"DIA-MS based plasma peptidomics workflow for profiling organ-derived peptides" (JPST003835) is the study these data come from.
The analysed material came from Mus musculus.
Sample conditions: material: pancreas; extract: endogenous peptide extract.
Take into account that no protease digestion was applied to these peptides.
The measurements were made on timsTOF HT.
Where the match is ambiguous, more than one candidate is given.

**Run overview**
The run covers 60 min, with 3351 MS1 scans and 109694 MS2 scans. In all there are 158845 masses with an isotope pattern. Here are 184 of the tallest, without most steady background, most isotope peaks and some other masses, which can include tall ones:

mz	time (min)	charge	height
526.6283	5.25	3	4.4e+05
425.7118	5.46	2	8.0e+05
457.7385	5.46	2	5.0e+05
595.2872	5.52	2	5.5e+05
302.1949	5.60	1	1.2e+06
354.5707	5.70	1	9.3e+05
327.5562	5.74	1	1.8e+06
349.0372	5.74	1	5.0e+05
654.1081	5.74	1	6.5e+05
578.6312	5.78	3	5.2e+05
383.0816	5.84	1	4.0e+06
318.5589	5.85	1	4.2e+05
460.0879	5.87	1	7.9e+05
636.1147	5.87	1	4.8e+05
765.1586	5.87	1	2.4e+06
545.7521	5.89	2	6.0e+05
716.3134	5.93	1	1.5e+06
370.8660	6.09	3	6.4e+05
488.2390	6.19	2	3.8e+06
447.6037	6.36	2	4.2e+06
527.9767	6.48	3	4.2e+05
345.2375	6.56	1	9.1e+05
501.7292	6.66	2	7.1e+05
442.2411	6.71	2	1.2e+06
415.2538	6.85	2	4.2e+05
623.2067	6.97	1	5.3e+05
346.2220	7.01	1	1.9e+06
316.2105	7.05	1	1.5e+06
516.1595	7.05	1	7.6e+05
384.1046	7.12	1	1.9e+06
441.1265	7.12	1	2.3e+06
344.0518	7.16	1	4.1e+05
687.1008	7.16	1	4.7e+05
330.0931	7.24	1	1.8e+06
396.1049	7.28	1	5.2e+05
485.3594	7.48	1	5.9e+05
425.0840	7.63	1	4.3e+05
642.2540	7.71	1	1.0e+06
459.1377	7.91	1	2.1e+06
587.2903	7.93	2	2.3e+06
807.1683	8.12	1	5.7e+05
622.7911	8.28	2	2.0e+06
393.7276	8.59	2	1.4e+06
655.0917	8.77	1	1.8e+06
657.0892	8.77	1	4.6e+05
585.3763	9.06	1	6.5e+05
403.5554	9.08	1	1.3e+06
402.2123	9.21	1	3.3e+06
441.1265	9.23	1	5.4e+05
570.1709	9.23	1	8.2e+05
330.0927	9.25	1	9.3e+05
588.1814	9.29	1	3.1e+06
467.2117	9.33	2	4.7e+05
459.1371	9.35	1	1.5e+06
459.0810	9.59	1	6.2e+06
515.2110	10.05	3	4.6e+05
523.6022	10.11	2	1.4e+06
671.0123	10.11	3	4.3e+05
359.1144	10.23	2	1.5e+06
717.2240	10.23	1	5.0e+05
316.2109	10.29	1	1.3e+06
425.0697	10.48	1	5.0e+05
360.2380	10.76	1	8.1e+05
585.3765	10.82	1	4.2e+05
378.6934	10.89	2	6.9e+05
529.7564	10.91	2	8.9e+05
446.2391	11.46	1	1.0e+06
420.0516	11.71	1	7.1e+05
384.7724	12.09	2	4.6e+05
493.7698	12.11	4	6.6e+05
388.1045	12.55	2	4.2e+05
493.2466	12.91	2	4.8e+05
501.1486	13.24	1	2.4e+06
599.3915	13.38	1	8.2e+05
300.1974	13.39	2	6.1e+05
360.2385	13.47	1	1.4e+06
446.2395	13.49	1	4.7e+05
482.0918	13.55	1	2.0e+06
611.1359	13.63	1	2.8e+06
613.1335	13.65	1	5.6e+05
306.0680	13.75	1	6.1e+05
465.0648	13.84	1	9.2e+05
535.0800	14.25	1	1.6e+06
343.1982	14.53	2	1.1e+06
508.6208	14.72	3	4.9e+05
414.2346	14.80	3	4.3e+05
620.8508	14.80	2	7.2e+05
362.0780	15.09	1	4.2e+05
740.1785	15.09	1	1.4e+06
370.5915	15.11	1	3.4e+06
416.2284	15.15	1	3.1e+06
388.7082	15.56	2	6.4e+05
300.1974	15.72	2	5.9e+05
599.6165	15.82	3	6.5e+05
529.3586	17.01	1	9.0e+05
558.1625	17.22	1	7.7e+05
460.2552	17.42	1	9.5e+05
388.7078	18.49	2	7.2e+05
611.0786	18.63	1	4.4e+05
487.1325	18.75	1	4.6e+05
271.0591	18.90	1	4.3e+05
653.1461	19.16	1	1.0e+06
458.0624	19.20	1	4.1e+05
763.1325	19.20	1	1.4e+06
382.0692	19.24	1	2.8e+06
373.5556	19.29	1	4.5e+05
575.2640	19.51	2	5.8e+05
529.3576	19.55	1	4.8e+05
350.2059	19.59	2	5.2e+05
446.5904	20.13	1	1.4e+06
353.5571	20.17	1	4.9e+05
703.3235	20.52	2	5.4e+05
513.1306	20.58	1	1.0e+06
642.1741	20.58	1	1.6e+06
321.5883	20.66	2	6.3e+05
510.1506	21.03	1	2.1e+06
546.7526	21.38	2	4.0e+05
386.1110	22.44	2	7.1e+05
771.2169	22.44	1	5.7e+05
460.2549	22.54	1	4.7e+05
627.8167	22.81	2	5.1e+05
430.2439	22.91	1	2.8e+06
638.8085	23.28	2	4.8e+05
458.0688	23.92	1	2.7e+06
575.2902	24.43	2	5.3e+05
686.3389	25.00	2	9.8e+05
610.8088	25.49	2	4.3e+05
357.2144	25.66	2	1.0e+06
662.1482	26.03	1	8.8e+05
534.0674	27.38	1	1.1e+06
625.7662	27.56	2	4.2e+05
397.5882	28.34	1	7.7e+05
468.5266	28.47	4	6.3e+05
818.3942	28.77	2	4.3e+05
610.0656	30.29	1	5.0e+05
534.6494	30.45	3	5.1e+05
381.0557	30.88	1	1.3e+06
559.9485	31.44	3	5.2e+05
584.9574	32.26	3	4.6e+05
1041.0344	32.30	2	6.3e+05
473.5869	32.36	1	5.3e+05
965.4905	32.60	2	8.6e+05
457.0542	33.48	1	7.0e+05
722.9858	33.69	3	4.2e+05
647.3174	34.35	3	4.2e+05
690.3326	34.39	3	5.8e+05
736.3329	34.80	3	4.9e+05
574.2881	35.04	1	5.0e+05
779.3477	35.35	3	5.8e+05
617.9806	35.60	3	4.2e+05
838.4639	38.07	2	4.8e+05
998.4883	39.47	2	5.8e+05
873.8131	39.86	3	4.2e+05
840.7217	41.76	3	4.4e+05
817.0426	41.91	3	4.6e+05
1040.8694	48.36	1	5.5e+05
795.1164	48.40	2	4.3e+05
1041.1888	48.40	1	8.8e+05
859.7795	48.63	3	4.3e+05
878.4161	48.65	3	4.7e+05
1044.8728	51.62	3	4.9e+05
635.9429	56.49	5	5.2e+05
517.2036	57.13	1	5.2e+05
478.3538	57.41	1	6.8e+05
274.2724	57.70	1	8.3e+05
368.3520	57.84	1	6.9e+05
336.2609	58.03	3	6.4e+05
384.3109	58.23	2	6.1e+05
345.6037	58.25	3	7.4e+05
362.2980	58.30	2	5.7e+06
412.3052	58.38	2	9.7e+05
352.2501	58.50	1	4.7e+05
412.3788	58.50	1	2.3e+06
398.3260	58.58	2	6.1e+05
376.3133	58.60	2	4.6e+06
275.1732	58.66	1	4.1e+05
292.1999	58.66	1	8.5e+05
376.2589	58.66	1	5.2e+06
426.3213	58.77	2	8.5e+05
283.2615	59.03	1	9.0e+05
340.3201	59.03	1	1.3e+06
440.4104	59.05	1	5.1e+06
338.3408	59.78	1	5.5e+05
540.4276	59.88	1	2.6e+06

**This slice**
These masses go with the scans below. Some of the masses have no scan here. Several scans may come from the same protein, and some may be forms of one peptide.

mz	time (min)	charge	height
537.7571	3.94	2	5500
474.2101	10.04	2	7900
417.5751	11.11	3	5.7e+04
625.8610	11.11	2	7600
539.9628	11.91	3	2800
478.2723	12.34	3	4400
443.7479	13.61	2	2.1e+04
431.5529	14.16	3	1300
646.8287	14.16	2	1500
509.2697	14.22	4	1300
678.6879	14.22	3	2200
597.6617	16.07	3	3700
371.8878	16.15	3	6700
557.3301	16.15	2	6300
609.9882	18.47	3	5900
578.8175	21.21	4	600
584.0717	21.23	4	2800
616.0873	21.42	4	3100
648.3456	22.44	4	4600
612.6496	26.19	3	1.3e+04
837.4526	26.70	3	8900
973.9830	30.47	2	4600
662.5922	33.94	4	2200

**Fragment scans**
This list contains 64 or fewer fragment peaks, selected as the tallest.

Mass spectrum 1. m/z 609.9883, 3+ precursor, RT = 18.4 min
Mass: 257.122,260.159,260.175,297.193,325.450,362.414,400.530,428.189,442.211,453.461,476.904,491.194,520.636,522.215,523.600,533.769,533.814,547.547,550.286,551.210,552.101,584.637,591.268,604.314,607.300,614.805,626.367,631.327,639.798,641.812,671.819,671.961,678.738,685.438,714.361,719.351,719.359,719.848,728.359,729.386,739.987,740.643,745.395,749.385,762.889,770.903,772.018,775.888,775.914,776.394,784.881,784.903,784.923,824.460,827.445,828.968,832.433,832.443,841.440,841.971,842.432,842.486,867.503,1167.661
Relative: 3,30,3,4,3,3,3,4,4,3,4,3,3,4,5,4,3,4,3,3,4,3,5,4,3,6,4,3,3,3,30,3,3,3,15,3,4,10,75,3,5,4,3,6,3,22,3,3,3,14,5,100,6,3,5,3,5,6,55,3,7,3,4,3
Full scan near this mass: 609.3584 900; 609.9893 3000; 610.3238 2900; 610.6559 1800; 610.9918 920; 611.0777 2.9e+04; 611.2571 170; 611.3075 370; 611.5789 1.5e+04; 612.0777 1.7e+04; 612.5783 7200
Peptide candidates: {"APKGGSKQQSEEDLLLQ": 0.90}
From: Translocon-associated protein subunit gamma (Ssr3, Q9DCF9)
Peaks accounted for: 260.159 [y2+], 297.193 [b3+], 604.314 [precursor-NH3+++], 626.367 [b7+], 671.819 [b13++], 719.351 [b14-H2O++], 719.848 [b14-NH3++], 728.359 [b14++], 775.888 [b15-H2O++], 776.394 [b15-NH3++], 784.903 [b15++], 832.433 [b16-H2O++], 841.440 [b16++]

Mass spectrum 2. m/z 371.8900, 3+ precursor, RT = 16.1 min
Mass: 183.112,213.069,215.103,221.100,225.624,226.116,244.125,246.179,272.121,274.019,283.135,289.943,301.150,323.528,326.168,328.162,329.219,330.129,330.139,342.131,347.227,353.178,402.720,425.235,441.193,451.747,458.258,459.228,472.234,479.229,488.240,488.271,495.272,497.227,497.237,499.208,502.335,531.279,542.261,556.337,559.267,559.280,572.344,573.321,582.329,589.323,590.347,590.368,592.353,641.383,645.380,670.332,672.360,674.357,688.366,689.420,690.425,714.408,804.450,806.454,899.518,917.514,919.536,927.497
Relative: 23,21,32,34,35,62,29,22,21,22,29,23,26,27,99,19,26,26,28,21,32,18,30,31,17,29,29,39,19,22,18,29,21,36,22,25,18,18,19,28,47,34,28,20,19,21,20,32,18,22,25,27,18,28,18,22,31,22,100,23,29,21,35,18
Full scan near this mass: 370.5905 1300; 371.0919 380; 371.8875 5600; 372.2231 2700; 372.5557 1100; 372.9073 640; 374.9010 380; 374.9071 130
Peptide candidates: {"VPIDVDKTKV": 0.99}
From: Nucleobindin-2 (Nucb2, P81117)
Peaks accounted for: 246.179 [y2+], 326.168 [int(PID)], 329.219 [y3-H2O+], 330.129 [int(DVD)], 347.227 [y3+], 402.720 [y7++], 425.235 [b4+], 572.344 [y5-H2O+], 573.321 [y5-NH3+], 590.347 [y5+], 689.420 [y6+], 804.450 [y7+], 899.518 [y8-H2O+], 917.514 [y8+]

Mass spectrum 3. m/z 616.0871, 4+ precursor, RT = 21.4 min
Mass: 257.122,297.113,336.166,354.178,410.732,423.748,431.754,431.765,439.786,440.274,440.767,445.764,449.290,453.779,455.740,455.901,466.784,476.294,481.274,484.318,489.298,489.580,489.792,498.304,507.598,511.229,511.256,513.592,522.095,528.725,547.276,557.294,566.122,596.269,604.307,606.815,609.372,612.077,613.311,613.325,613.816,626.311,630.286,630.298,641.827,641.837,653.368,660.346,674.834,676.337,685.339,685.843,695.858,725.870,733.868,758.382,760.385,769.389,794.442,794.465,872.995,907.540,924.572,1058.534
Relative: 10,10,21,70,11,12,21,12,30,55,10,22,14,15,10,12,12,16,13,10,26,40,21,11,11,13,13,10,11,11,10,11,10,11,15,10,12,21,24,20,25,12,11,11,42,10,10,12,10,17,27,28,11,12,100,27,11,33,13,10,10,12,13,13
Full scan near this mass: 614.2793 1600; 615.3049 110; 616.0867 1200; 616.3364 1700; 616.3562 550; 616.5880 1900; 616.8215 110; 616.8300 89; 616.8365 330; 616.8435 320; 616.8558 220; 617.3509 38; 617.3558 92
Peptide candidates: {"QKKLQQGIAPSGPAGELKFEPHT": 0.90}
From: Nucleobindin-2 (Nucb2, P81117)
Peaks accounted for: 257.122 [y2+], 336.166 [y3-H2O+], 354.178 [y3+], 453.779 [b8-H2O++], 489.298 [b9-H2O++], 489.580 [y14+++], 489.792 [b9-NH3++], 498.304 [b9++], 511.229 [int(FEPH)], 604.307 [y11-H2O++], 609.372 [b5-NH3+], 613.311 [y11++], 613.816 [y11++ isotope], 630.286 [y5+], 641.827 [y12++], 676.337 [y13-H2O++], 685.339 [y13++], 685.843 [y13++ isotope], 733.868 [y14++], 758.382 [y6+], 760.385 [y15-H2O++], 769.389 [y15++], 794.442 [b7-NH3+], 907.540 [b8-NH3+], 924.572 [b8+]

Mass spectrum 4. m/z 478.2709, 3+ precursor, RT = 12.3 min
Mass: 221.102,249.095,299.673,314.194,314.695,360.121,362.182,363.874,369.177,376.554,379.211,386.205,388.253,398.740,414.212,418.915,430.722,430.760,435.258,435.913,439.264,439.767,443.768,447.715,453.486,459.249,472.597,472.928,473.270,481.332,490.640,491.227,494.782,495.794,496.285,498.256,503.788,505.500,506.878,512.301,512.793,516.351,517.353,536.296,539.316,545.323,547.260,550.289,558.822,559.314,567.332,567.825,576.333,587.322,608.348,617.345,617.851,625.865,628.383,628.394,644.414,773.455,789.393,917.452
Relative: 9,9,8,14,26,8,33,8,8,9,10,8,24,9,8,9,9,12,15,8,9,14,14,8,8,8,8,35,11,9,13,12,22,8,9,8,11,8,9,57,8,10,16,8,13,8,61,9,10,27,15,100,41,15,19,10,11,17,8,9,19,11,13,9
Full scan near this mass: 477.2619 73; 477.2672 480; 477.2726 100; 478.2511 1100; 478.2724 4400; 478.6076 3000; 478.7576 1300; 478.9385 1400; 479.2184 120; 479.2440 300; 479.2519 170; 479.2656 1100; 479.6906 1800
Peptide candidates: {"[Gln->pyro-Glu]-QAVQHLEQKKLQ": 0.99}
From: Nucleobindin-2 (Nucb2, P81117)
Peaks accounted for: 314.194 [y5-NH3++], 379.211 [int(QHL)], 386.205 [int(EQK)], 388.253 [y3+], 435.258 [y7-NH3++], 443.768 [y7++], 472.597 [precursor-NH3+++], 503.788 [y8-NH3++], 512.301 [y8++], 516.351 [y4+], 547.260 [b5+], 567.332 [y9-H2O++], 567.825 [y9-NH3++], 576.333 [y9++], 587.322 [b10++], 617.345 [y10-NH3++], 617.851 [y10-NH3++ isotope], 625.865 [y10++], 644.414 [y5+], 773.455 [y6+], 789.393 [b7+], 917.452 [b8+]

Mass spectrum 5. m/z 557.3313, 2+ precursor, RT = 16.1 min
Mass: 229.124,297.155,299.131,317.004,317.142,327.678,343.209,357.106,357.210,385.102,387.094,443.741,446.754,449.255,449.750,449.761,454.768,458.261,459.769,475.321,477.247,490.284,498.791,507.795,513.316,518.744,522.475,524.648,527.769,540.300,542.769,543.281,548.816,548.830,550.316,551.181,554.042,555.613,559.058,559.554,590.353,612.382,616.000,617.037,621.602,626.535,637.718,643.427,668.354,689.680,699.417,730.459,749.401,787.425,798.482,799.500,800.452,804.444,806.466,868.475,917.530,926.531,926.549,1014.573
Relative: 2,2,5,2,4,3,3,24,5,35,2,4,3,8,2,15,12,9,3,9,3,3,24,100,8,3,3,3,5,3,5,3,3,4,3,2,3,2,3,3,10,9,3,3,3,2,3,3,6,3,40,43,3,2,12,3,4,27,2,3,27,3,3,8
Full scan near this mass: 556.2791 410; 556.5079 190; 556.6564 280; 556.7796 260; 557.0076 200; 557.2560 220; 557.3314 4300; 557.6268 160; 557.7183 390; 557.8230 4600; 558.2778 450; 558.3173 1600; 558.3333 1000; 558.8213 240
The same neutral mass as scan 2, in a different charge state and at about the same time. Recurring here: scan 2's y5+, y7+ and y8+.
Peptide candidates: {"VPIDVDKTKV": 0.99}
From: Nucleobindin-2 (Nucb2, P81117)
Peaks accounted for: 475.321 [y4+], 490.284 [b9-NH3++], 498.791 [b9++], 507.795 [y9++], 548.816 [precursor-NH3++], 590.353 [y5+], 787.425 [y7-NH3+], 804.444 [y7+], 868.475 [b8+], 917.530 [y8+], 1014.573 [y9+]

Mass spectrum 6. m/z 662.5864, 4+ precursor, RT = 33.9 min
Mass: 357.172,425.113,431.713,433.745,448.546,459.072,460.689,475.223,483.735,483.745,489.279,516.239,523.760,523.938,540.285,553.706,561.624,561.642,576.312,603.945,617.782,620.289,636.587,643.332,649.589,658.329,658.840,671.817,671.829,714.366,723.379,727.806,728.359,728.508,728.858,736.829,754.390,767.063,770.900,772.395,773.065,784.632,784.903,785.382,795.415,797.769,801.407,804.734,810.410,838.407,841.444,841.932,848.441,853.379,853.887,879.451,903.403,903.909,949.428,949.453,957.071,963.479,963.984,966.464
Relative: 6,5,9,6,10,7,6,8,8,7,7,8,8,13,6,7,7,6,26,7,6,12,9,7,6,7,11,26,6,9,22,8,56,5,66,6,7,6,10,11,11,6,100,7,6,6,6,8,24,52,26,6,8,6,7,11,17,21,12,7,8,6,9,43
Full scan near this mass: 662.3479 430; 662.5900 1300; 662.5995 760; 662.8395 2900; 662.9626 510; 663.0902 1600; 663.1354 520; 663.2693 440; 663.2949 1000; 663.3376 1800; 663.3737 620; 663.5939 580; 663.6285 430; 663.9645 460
Relative to scan 1, the neutral mass is about 819.37 Da heavier. Recurring here: that scan's b13++, b14++, b15++ and b16++.
Peptide candidates: {"APKGGSKQQSEEDLLLQDFSRNLS": 0.90}
From: Translocon-associated protein subunit gamma (Ssr3, Q9DCF9)
Peaks accounted for: 475.223 [y8-NH3++], 483.735 [y8++], 489.279 [y4+], 576.312 [y5+], 658.329 [precursor-NH3++++], 671.817 [b13++], 723.379 [y6+], 728.359 [b14++], 728.858 [b14++ isotope], 772.395 [b21+++], 784.903 [b15++], 810.410 [b22+++], 838.407 [y7+], 841.444 [b16++], 966.464 [y8+]

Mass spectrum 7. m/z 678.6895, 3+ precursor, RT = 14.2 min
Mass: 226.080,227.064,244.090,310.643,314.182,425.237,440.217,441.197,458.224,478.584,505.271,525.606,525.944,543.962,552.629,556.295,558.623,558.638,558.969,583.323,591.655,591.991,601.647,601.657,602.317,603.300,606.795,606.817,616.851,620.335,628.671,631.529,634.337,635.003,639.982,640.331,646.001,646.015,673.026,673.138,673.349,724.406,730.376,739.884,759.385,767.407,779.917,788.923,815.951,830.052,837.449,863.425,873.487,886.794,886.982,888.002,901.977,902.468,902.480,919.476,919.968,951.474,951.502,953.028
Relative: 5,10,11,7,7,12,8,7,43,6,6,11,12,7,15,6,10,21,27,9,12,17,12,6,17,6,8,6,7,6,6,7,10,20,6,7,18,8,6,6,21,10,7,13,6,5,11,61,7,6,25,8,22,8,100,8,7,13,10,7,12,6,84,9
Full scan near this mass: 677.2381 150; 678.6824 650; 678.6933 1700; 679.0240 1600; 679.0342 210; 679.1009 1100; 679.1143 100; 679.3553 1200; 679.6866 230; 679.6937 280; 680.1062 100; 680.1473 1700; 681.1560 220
Peptide candidates: {"VPIDVDKTKVHNTEPVEN": 0.90}
From: Nucleobindin-2 (Nucb2, P81117)
Peaks accounted for: 244.090 [y2-H2O+], 425.237 [b4+], 440.217 [y4-H2O+], 441.197 [y4-NH3+], 458.224 [y4+], 616.851 [b11++], 724.406 [b13++], 779.917 [b14-H2O++], 788.923 [b14++], 837.449 [b15++], 886.982 [b16++], 919.476 [y16++], 951.502 [b17++]

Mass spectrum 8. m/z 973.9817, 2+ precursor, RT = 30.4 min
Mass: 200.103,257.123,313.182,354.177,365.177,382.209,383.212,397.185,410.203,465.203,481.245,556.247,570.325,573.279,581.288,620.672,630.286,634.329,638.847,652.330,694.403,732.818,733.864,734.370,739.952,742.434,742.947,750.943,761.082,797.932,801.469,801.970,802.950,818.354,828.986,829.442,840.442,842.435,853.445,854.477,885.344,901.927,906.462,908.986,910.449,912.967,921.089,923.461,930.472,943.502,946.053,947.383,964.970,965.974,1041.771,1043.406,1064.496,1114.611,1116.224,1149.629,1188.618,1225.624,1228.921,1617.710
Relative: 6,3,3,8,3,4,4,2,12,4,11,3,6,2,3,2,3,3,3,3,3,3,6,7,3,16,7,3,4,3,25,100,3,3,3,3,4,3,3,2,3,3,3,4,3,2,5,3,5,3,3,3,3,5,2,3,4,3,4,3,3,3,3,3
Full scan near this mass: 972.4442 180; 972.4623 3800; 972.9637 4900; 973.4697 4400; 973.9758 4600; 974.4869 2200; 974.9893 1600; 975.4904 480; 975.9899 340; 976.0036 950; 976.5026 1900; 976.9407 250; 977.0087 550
Against scan 3, the neutral mass is about 514.37 Da lighter. The peaks in common include scan 3's y2+, y3+, y5+ and y14++. Shifted by that mass: that scan's b8+ to 410.203 (b4+ here).
Peptide candidates: {"[Gln->pyro-Glu]-QQGIAPSGPAGELKFEPHT": 0.90}
From: Nucleobindin-2 (Nucb2, P81117)
Peaks accounted for: 257.123 [y2+], 354.177 [y3+], 382.209 [a4+], 410.203 [b4+], 465.203 [y4-H2O+], 481.245 [b5+], 630.286 [y5+], 733.864 [y14++], 734.370 [y14++ isotope], 853.445 [y7-H2O+], 964.970 [precursor-H2O++], 1225.624 [y11+]

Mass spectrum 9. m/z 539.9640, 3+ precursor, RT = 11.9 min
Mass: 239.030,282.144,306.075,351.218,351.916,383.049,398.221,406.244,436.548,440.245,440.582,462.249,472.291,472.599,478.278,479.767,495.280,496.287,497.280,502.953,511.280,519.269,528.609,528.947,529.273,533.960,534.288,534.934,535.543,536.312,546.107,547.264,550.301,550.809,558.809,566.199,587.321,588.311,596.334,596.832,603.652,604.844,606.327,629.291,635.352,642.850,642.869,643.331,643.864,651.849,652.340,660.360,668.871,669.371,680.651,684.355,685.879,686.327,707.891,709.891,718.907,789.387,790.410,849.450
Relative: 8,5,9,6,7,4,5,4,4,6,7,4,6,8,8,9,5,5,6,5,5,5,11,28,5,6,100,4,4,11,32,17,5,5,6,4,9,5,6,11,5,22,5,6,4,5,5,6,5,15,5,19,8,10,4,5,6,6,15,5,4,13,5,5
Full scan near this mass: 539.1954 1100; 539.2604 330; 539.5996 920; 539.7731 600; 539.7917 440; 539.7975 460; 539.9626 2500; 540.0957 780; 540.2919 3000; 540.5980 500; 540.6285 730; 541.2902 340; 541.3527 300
Relative to scan 4, this peptide measures about 185.08 Da heavier. Shared peaks include that scan's b5+, b7+ and b10++. Shifted by that mass, divided by the ion's charge: that scan's y7++ to 536.312 (y9++ here), y8++ to 604.844 (y10++ here), y9++ to 668.871 (y11++ here).
Peptide candidates: {"[Gln->pyro-Glu]-QAVQHLEQKKLQQG": 0.99}
From: Nucleobindin-2 (Nucb2, P81117)
Peaks accounted for: 282.144 [b3+], 351.218 [y6++], 478.278 [int(VQHL)], 479.767 [y8++], 502.953 [y13+++], 519.269 [a5+], 533.960 [precursor-H2O+++], 534.288 [precursor-NH3+++], 536.312 [y9++], 547.264 [b5+], 587.321 [b10++], 596.334 [y10-NH3++], 604.844 [y10++], 635.352 [b11-NH3++], 643.864 [b11++], 660.360 [y11-NH3++], 668.871 [y11++], 669.371 [y11++ isotope], 707.891 [b12++], 709.891 [y12-NH3++], 789.387 [b7+]

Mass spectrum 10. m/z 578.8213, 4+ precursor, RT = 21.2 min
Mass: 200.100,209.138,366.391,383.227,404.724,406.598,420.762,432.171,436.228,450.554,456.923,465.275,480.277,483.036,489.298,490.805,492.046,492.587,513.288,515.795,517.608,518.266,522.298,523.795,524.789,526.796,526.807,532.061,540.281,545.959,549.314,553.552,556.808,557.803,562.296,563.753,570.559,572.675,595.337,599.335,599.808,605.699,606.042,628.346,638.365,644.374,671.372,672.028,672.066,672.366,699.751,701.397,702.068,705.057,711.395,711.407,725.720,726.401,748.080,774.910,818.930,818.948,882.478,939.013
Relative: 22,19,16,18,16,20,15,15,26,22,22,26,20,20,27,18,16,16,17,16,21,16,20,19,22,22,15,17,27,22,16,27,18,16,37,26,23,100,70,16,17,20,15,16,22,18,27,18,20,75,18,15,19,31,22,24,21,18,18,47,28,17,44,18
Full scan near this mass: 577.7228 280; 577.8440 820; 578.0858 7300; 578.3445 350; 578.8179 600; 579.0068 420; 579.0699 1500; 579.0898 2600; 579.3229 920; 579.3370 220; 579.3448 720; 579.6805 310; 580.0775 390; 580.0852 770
Peptide candidates: {"AQVHLKSPFDPDNKRVKGIY": 0.90}
From: Sarcosine dehydrogenase, mitochondrial (Sardh, Q99LB7)
Peaks accounted for: 200.100 [b2+], 436.228 [b4+], 480.277 [y4+], 489.298 [y8++], 545.959 [y14+++], 549.314 [b5+], 562.296 [b10++], 595.337 [y10++], 672.028 [y17+++], 705.057 [y18+++], 774.910 [y13++], 882.478 [y15++], 939.013 [y16++]

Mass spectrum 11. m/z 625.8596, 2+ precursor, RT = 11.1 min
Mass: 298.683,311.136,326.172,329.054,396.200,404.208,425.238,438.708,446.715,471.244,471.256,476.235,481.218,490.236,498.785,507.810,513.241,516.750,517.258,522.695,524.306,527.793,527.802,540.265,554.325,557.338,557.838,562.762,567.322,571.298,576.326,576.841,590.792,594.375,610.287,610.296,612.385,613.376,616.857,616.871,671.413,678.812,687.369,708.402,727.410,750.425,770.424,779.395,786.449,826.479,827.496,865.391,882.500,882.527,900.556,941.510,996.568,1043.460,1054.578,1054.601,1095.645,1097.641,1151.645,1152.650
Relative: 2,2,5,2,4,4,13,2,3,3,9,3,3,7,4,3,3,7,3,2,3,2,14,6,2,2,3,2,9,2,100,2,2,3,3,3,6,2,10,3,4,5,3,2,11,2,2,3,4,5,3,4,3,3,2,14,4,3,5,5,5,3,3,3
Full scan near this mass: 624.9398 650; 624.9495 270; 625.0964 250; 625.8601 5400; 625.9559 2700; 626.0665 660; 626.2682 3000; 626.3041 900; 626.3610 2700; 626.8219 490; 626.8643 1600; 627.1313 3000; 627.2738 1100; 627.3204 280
Compared with scan 2, the neutral mass is about 137.06 Da heavier. Shared peaks include scan 2's b4+. Shifted by that mass, divided by the ion's charge: scan 2's y5+ to 727.410 (y6+ here), y6+ to 826.479 (y7+ here), y7+ to 941.510 (y8+ here), y7++ to 471.256 (y8++ here), y8+ to 1054.578 (y9+ here).
Peptide candidates: {"VPIDVDKTKVH": 0.99}
From: Nucleobindin-2 (Nucb2, P81117)
Peaks accounted for: 326.172 [int(PID)], 425.238 [b4+], 471.256 [y8++], 498.785 [b9++], 524.306 [b5+], 527.802 [y9++], 540.265 [int(PIDVD)], 567.322 [y10-H2O++], 576.326 [y10++], 594.375 [y5-H2O+], 612.385 [y5+], 616.857 [precursor-H2O++], 727.410 [y6+], 826.479 [y7+], 941.510 [y8+], 996.568 [b9+], 1054.578 [y9+], 1095.645 [b10+], 1151.645 [y10+], 1152.650 [y10+ isotope]

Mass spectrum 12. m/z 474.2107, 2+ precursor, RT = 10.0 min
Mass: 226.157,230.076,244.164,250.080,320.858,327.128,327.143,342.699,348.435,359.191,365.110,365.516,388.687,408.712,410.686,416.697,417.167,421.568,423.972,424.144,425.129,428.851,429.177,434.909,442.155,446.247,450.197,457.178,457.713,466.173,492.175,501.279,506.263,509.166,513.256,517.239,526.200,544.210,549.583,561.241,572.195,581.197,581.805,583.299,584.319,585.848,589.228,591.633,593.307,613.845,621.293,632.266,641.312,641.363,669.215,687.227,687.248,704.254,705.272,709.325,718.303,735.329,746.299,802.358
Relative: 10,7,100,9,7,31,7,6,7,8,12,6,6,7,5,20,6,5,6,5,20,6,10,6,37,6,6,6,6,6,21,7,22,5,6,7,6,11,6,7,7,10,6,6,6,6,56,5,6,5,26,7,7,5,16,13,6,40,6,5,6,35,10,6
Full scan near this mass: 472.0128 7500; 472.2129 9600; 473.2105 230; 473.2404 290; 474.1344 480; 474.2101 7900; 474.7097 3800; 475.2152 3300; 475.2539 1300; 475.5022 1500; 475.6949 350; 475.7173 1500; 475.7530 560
Peptide candidates: {"DPNDFDPK": 0.99}
From: Nucleobindin-2 (Nucb2, P81117)
Peaks accounted for: 226.157 [y2-H2O+], 230.076 [int(ND)], 244.164 [y2+], 327.128 [b3+], 359.191 [y3+], 416.697 [y7++], 424.144 [b4-H2O+], 425.129 [b4-NH3+], 442.155 [b4+], 492.175 [int(NDFD)], 506.263 [y4+], 572.195 [b5-NH3+], 589.228 [b5+], 621.293 [y5+], 687.227 [b6-NH3+], 704.254 [b6+], 718.303 [y6-NH3+], 735.329 [y6+]

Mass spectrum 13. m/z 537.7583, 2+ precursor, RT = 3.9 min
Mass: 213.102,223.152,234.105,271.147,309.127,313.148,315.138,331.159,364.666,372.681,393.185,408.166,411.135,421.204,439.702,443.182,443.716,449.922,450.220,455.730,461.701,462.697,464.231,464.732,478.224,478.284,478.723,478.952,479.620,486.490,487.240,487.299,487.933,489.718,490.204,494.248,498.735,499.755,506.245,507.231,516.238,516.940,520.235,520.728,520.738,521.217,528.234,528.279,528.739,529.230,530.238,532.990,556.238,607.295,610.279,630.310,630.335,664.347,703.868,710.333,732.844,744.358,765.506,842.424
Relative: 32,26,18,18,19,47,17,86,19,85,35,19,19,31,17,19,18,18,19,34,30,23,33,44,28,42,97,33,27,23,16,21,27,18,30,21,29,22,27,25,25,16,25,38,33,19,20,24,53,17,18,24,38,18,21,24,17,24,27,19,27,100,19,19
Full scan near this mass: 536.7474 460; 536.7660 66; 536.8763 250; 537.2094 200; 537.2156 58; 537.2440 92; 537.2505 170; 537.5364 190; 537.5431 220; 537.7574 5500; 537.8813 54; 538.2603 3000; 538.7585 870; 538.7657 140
Peptide candidates: {"HLNHQNPNT": 0.95}
From: Nucleobindin-2 (Nucb2, P81117)
Peaks accounted for: 223.152 [a2+], 234.105 [y2+], 313.148 [y3-H2O+], 331.159 [y3+], 372.681 [b6++], 421.204 [b7++], 478.224 [b8++], 556.238 [y5-NH3+], 630.310 [b5+], 710.333 [y6+], 744.358 [b6+]

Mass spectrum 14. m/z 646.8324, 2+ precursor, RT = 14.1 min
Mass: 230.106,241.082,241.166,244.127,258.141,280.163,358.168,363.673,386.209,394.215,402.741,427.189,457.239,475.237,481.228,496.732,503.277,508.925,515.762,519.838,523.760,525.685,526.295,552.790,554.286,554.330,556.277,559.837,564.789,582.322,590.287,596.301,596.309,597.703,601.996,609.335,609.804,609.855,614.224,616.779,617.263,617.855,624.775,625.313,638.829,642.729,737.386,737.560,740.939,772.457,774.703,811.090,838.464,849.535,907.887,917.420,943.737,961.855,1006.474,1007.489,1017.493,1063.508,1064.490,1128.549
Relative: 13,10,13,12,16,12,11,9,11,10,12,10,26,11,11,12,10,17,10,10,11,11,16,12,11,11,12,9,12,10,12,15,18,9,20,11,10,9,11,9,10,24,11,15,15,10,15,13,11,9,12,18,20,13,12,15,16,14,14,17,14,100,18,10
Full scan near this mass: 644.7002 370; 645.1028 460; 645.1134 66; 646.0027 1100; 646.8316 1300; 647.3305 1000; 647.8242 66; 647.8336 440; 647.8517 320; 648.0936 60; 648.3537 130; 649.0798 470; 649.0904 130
Peptide candidates: {"TKGGPDFSNLEK": 0.99}
From: NudC domain-containing protein 2 (Nudcd2, Q9CQ48)
Peaks accounted for: 258.141 [y2-H2O+], 475.237 [y8++], 503.277 [y4+], 556.277 [b6+], 596.301 [y11++], 737.386 [y6+], 1006.474 [y9+], 1017.493 [b10+], 1063.508 [y10+], 1128.549 [b11-H2O+]

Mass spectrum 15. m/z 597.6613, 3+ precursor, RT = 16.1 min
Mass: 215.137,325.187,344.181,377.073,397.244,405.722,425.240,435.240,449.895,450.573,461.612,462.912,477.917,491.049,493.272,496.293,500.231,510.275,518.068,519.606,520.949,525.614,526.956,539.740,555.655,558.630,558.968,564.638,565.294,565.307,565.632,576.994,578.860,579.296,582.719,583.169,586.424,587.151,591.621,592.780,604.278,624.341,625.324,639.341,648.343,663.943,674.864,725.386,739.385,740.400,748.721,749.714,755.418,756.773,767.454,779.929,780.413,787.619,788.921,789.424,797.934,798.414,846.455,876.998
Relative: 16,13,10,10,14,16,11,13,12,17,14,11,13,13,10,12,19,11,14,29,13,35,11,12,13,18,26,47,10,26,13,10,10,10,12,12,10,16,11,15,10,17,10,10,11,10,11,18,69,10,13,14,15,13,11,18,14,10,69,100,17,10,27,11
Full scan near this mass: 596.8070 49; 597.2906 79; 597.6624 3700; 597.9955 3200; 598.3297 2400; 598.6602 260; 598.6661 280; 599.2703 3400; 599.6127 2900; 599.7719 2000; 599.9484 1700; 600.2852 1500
Compared with scan 7, this peptide measures about 243.08 Da lighter. The peaks in common include scan 7's b4+ and b14++. Shifted by that mass, divided by the ion's charge: that scan's y4+ to 215.137 (y2+ here), y16++ to 797.934 (y14++ here).
Peptide candidates: {"VPIDVDKTKVHNTEPV": 0.80, "other": 0.20}
From: Nucleobindin-2 (Nucb2, P81117), if the peptide is right
Peaks accounted for: 215.137 [y2+], 344.181 [y3+], 397.244 [a4+], 425.240 [b4+], 564.638 [y15+++], 625.324 [y11-H2O++], 639.341 [b6+], 674.864 [y12-H2O++], 779.929 [b14-H2O++], 780.413 [b14-NH3++], 788.921 [b14++], 789.424 [y14-NH3++], 797.934 [y14++], 846.455 [y15++]

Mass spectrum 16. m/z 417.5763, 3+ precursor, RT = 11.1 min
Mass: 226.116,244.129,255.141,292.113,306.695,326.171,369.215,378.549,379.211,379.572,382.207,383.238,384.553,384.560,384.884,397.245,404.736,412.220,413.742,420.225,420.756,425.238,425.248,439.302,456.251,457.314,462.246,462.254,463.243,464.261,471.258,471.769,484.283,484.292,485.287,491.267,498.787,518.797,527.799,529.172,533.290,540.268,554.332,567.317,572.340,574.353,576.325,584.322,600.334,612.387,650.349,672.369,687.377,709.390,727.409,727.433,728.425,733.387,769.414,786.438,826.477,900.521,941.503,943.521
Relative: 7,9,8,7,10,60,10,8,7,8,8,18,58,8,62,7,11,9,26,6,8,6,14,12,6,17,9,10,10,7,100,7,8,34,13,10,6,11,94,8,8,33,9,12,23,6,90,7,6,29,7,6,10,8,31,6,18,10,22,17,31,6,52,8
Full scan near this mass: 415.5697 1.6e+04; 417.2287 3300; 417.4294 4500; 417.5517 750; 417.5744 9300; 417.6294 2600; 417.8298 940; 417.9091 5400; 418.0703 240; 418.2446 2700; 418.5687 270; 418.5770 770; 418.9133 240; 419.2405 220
Same neutral mass as scan 11, in a different charge state and at about the same time. Recurring here: scan 11's b9++, y5+, y6+, y7+, y8+, y8++, y9++ and y10++.
Peptide candidates: {"VPIDVDKTKVH": 0.99}
From: Nucleobindin-2 (Nucb2, P81117)
Peaks accounted for: 244.129 [int(DK)], 255.141 [y2+], 306.695 [y5++], 326.171 [int(PID)], 383.238 [y3+], 384.553 [y10+++], 384.884 [y10+++ isotope], 397.245 [a4+], 404.736 [y7-H2O++], 413.742 [y7++], 425.238 [b4+], 457.314 [int(KTKV)], 462.254 [y8-H2O++], 471.258 [y8++], 484.292 [y4+], 498.787 [b9++], 518.797 [y9-H2O++], 527.799 [y9++], 540.268 [int(PIDVD)], 567.317 [y10-H2O++], 576.325 [y10++], 612.387 [y5+], 709.390 [y6-H2O+], 727.409 [y6+], 826.477 [y7+], 941.503 [y8+]

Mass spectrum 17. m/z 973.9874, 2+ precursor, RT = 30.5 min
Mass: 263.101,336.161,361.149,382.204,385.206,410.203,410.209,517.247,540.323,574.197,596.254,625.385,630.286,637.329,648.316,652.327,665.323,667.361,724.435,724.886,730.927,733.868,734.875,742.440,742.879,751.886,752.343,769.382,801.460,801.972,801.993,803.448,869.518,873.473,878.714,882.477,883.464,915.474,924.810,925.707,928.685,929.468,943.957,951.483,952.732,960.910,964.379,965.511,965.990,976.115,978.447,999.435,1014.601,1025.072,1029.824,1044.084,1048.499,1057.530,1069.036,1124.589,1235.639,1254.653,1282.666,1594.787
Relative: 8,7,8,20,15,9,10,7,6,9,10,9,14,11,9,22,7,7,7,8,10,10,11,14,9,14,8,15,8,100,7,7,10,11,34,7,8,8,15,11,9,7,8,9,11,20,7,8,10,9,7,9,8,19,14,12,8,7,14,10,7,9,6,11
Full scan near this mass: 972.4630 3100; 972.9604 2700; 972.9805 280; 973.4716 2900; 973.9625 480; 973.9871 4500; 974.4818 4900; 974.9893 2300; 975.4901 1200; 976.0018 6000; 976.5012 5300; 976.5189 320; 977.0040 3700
Same precursor as scan 8 and at about the same time. Shared peaks include that scan's b4+, y5+ and y14++.
Peptide candidates: {"[Gln->pyro-Glu]-QQGIAPSGPAGELKFEPHT": 0.90}
From: Nucleobindin-2 (Nucb2, P81117)
Peaks accounted for: 336.161 [y3-H2O+], 410.203 [b4+], 630.286 [y5+], 637.329 [a7+], 665.323 [b7+], 733.868 [y14++], 769.382 [y15++], 1057.530 [y9+]

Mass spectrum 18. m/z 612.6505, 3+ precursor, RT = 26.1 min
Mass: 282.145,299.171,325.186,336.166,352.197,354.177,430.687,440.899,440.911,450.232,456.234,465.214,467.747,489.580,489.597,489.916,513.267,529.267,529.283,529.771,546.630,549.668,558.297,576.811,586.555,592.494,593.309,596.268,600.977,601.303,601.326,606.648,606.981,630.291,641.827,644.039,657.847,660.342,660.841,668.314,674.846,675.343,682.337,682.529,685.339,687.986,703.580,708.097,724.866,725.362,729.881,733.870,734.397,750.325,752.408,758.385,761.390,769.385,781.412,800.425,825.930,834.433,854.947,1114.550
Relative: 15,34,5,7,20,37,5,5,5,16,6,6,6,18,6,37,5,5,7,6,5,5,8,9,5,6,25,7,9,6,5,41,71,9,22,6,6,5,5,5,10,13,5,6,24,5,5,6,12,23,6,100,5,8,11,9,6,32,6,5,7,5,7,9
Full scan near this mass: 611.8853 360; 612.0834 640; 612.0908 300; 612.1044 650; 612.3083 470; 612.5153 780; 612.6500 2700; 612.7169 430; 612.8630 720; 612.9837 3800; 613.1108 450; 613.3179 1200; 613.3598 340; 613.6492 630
Compared with scan 3, the neutral mass is about 625.39 Da lighter. The peaks in common include that scan's y3+, y5+, y6+, y12++, y13++, y14++ and y15++.
Peptide candidates: {"QGIAPSGPAGELKFEPHT": 0.99}
From: Nucleobindin-2 (Nucb2, P81117)
Peaks accounted for: 282.145 [b3-NH3+], 299.171 [b3+], 336.166 [y3-H2O+], 352.197 [b4-H2O+], 354.177 [y3+], 450.232 [b5-NH3+], 465.214 [y4-H2O+], 529.267 [y9++], 529.771 [y9++ isotope], 593.309 [b7-H2O+], 606.648 [precursor-H2O+++], 606.981 [precursor-NH3+++], 630.291 [y5+], 641.827 [y12++], 685.339 [y13++], 724.866 [y14-H2O++], 725.362 [y14-NH3++], 733.870 [y14++], 758.385 [y6+], 761.390 [b9-H2O+], 769.385 [y15++], 781.412 [b16-H2O++], 825.930 [y16++]

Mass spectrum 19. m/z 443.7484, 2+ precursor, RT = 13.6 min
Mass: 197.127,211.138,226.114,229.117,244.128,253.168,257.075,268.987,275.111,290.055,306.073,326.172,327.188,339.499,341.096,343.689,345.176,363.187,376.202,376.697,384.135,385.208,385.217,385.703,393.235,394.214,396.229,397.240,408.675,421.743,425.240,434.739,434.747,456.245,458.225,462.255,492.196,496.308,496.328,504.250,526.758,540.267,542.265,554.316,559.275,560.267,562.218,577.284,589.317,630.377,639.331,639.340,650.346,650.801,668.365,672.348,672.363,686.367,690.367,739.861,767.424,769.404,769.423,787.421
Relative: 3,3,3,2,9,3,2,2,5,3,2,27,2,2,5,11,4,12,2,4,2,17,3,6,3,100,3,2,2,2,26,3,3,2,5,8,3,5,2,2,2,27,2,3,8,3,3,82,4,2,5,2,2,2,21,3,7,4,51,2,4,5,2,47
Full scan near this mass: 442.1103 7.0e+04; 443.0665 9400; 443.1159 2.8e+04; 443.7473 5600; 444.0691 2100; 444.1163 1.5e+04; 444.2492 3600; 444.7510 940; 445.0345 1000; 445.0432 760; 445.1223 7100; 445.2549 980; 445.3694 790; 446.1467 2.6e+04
Against scan 5, the neutral mass is about 227.17 Da lighter. Shifted by that mass, divided by the ion's charge: scan 5's y5+ to 363.187 (y3+ here), y7+ to 577.284 (y5+ here), y8+ to 690.367 (y6+ here), y9+ to 787.421 (y7+ here), y9++ to 394.214 (y7++ here).
Peptide candidates: {"VPIDVDKT": 0.99}
From: Nucleobindin-2 (Nucb2, P81117)
Peaks accounted for: 197.127 [b2+], 229.117 [int(ID)], 244.128 [int(DK)], 326.172 [int(PID)], 345.176 [y3-H2O+], 363.187 [y3+], 385.208 [y7-H2O++], 385.703 [y7-NH3++], 394.214 [y7++], 425.240 [b4+], 434.739 [precursor-H2O++], 458.225 [int(DVDK)], 462.255 [y4+], 540.267 [int(PIDVD)], 559.275 [y5-H2O+], 577.284 [y5+], 639.331 [b6+], 668.365 [int(PIDVDK)], 672.363 [y6-H2O+], 690.367 [y6+], 767.424 [b7+], 769.404 [y7-H2O+], 787.421 [y7+]

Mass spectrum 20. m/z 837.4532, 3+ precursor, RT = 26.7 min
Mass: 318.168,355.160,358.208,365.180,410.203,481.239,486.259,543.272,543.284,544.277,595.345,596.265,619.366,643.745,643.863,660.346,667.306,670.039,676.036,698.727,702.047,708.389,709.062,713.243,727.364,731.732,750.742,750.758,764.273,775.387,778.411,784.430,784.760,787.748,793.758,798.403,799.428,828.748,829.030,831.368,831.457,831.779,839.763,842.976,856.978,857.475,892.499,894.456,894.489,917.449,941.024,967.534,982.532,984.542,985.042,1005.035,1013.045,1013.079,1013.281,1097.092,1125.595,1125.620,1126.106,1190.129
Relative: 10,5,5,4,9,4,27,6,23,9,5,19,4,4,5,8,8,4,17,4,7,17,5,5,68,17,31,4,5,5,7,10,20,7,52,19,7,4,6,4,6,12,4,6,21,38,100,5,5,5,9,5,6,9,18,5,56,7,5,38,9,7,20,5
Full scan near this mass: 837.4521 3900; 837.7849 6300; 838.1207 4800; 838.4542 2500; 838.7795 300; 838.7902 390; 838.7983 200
Peptide candidates: {"[Gln->pyro-Glu]-QAVQHLEQKKLQQGIAPSGPAGEL": 0.99}
From: Nucleobindin-2 (Nucb2, P81117)
Peaks accounted for: 318.168 [y3+], 355.160 [int(PAGE)], 410.203 [b4+], 486.259 [y5+], 543.272 [y6+], 643.863 [b11++], 660.346 [b6+], 727.364 [y8+], 798.403 [y9+], 831.457 [precursor-H2O+++], 831.779 [precursor-NH3+++], 856.978 [b15++], 857.475 [b15++ isotope], 892.499 [b16++], 917.449 [b8+], 941.024 [b17++], 982.532 [y19++], 984.542 [b18++], 985.042 [b18++ isotope], 1013.045 [b19++], 1097.092 [b21++], 1125.595 [b22++], 1126.106 [b22++ isotope], 1190.129 [b23++]

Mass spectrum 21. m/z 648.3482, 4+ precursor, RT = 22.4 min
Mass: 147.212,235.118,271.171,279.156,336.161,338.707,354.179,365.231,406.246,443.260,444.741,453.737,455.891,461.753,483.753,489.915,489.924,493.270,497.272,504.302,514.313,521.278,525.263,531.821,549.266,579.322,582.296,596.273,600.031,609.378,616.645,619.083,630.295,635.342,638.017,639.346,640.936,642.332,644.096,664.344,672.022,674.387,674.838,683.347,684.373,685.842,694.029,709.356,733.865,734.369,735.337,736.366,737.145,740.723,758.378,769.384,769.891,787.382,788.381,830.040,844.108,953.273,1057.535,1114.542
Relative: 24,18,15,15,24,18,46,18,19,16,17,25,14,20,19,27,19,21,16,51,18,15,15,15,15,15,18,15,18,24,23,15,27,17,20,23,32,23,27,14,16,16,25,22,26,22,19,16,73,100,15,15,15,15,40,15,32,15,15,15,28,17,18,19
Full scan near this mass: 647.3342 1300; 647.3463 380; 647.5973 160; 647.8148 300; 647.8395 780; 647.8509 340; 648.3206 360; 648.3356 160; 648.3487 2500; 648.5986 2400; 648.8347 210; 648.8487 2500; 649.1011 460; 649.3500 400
Relative to scan 3, the neutral mass is about 129.04 Da heavier. Shared peaks include that scan's y3+, y5+, y6+, y14++ and y15++.
Peptide candidates: {"EQKKLQQGIAPSGPAGELKFEPHT": 0.90}
From: Nucleobindin-2 (Nucb2, P81117)
Peaks accounted for: 336.161 [y3-H2O+], 354.179 [y3+], 461.753 [b8-H2O++], 497.272 [b4-NH3+], 609.378 [b5-H2O+], 630.295 [y5+], 644.096 [precursor-NH3++++], 733.865 [y14++], 734.369 [y14++ isotope], 758.378 [y6+], 769.384 [y15++], 1057.535 [y9+]

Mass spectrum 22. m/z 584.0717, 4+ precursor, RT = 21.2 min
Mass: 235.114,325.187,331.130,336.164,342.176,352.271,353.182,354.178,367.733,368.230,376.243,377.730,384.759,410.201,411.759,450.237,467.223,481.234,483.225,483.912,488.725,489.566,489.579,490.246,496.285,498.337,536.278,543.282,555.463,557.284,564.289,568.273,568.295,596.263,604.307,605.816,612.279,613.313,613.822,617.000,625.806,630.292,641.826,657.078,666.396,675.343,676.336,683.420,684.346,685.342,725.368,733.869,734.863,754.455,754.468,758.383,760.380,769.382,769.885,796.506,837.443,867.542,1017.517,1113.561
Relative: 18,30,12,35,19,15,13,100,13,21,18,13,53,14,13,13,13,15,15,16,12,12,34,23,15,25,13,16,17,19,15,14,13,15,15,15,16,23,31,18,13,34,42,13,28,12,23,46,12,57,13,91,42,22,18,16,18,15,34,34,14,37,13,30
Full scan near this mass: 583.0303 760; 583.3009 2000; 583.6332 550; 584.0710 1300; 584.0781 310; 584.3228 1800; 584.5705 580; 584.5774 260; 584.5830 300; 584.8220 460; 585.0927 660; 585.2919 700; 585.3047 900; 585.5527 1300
Relative to scan 3, the neutral mass is about 128.06 Da lighter. The peaks in common include scan 3's y5+, y6+, y11++, y12++, y13++, y14++, y14+++ and y15++. Shifted by that mass: scan 3's b8+ to 796.506 (b7+ here).
Peptide candidates: {"KKLQQGIAPSGPAGELKFEPHT": 0.99}
From: Nucleobindin-2 (Nucb2, P81117)
Peaks accounted for: 336.164 [y3-H2O+], 352.271 [b3-H2O+], 353.182 [y9+++], 354.178 [y3+], 410.201 [int(PSGPA)], 467.223 [int(PSGPAG)], 483.225 [y4+], 489.579 [y14+++], 498.337 [b4+], 604.307 [y11-H2O++], 612.279 [y5-H2O+], 613.313 [y11++], 630.292 [y5+], 641.826 [y12++], 666.396 [b6-NH3+], 676.336 [y13-H2O++], 683.420 [b6+], 685.342 [y13++], 733.869 [y14++], 758.383 [y6+], 760.380 [y15-H2O++], 769.382 [y15++], 796.506 [b7+], 867.542 [b8+]

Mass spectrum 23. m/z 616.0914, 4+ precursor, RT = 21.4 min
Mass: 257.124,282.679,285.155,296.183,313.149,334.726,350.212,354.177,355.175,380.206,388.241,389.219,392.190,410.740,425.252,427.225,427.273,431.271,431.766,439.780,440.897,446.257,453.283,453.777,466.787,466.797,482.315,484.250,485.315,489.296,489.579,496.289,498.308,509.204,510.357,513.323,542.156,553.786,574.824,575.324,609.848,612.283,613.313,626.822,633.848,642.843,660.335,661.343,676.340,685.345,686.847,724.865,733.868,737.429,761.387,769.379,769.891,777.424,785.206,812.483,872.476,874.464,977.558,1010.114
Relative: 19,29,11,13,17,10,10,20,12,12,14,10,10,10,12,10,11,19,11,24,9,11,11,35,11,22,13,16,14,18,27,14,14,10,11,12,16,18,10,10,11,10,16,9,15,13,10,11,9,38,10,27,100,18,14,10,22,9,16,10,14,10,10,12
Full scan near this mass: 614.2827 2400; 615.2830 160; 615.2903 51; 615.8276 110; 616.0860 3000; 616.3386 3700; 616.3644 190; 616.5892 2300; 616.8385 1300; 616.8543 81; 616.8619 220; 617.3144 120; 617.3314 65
Same precursor as scan 3 and at about the same time. The peaks in common include scan 3's b9++, y2+, y3+, y11++, y13++, y14++, y14+++ and y15++.
Peptide candidates: {"QKKLQQGIAPSGPAGELKFEPHT": 0.90}
From: Nucleobindin-2 (Nucb2, P81117)
Peaks accounted for: 257.124 [y2+], 313.149 [int(APSG)], 354.177 [y3+], 427.225 [y7-H2O++], 453.777 [b8-H2O++], 489.296 [b9-H2O++], 489.579 [y14+++], 498.308 [b9++], 609.848 [b12-H2O++], 612.283 [y5-H2O+], 613.313 [y11++], 676.340 [y13-H2O++], 685.345 [y13++], 724.865 [y14-H2O++], 733.868 [y14++], 737.429 [b6-NH3+], 769.379 [y15++]

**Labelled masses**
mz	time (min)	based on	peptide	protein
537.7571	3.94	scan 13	HLNHQNPNT	Nucb2
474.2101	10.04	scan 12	DPNDFDPK	Nucb2
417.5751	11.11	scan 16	VPIDVDKTKVH	Nucb2
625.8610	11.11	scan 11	VPIDVDKTKVH	Nucb2
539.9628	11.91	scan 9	[Gln->pyro-Glu]-QAVQHLEQKKLQQG	Nucb2
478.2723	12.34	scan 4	[Gln->pyro-Glu]-QAVQHLEQKKLQ	Nucb2
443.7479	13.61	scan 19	VPIDVDKT	Nucb2
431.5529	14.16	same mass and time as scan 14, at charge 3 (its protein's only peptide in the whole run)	TKGGPDFSNLEK	Nudcd2 (rests on one peptide)
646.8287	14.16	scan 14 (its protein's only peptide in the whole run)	TKGGPDFSNLEK	Nudcd2 (rests on one peptide)
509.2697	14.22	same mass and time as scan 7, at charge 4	VPIDVDKTKVHNTEPVEN	Nucb2
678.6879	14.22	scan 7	VPIDVDKTKVHNTEPVEN	Nucb2
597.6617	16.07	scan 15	VPIDVDKTKVHNTEPV (uncertain)	Nucb2, if the peptide is right
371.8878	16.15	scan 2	VPIDVDKTKV	Nucb2
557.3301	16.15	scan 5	VPIDVDKTKV	Nucb2
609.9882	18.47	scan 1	APKGGSKQQSEEDLLLQ	Ssr3
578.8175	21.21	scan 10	AQVHLKSPFDPDNKRVKGIY	Sardh
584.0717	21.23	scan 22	KKLQQGIAPSGPAGELKFEPHT	Nucb2
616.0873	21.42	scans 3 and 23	QKKLQQGIAPSGPAGELKFEPHT	Nucb2
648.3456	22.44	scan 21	EQKKLQQGIAPSGPAGELKFEPHT	Nucb2
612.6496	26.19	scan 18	QGIAPSGPAGELKFEPHT	Nucb2
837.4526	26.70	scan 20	[Gln->pyro-Glu]-QAVQHLEQKKLQQGIAPSGPAGEL	Nucb2
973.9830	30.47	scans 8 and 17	[Gln->pyro-Glu]-QQGIAPSGPAGELKFEPHT	Nucb2
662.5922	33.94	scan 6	APKGGSKQQSEEDLLLQDFSRNLS	Ssr3

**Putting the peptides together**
- Scans 1 and 6: 2 peptides of Translocon-associated protein subunit gamma (Ssr3, Q9DCF9). These scans cover residues 2-25 of its 185 residues.
- Scans 2, 3, 4, 5, 7, 8, 9, 11, 12, 13, 16, 17, 18, 19, 20, 21, 22 and 23: 14 peptides of Nucleobindin-2 (Nucb2, P81117). These scans cover residues 25-42, 141-149, 240-247 and 391-420 of its 420 residues. Scan 15 may belong here too.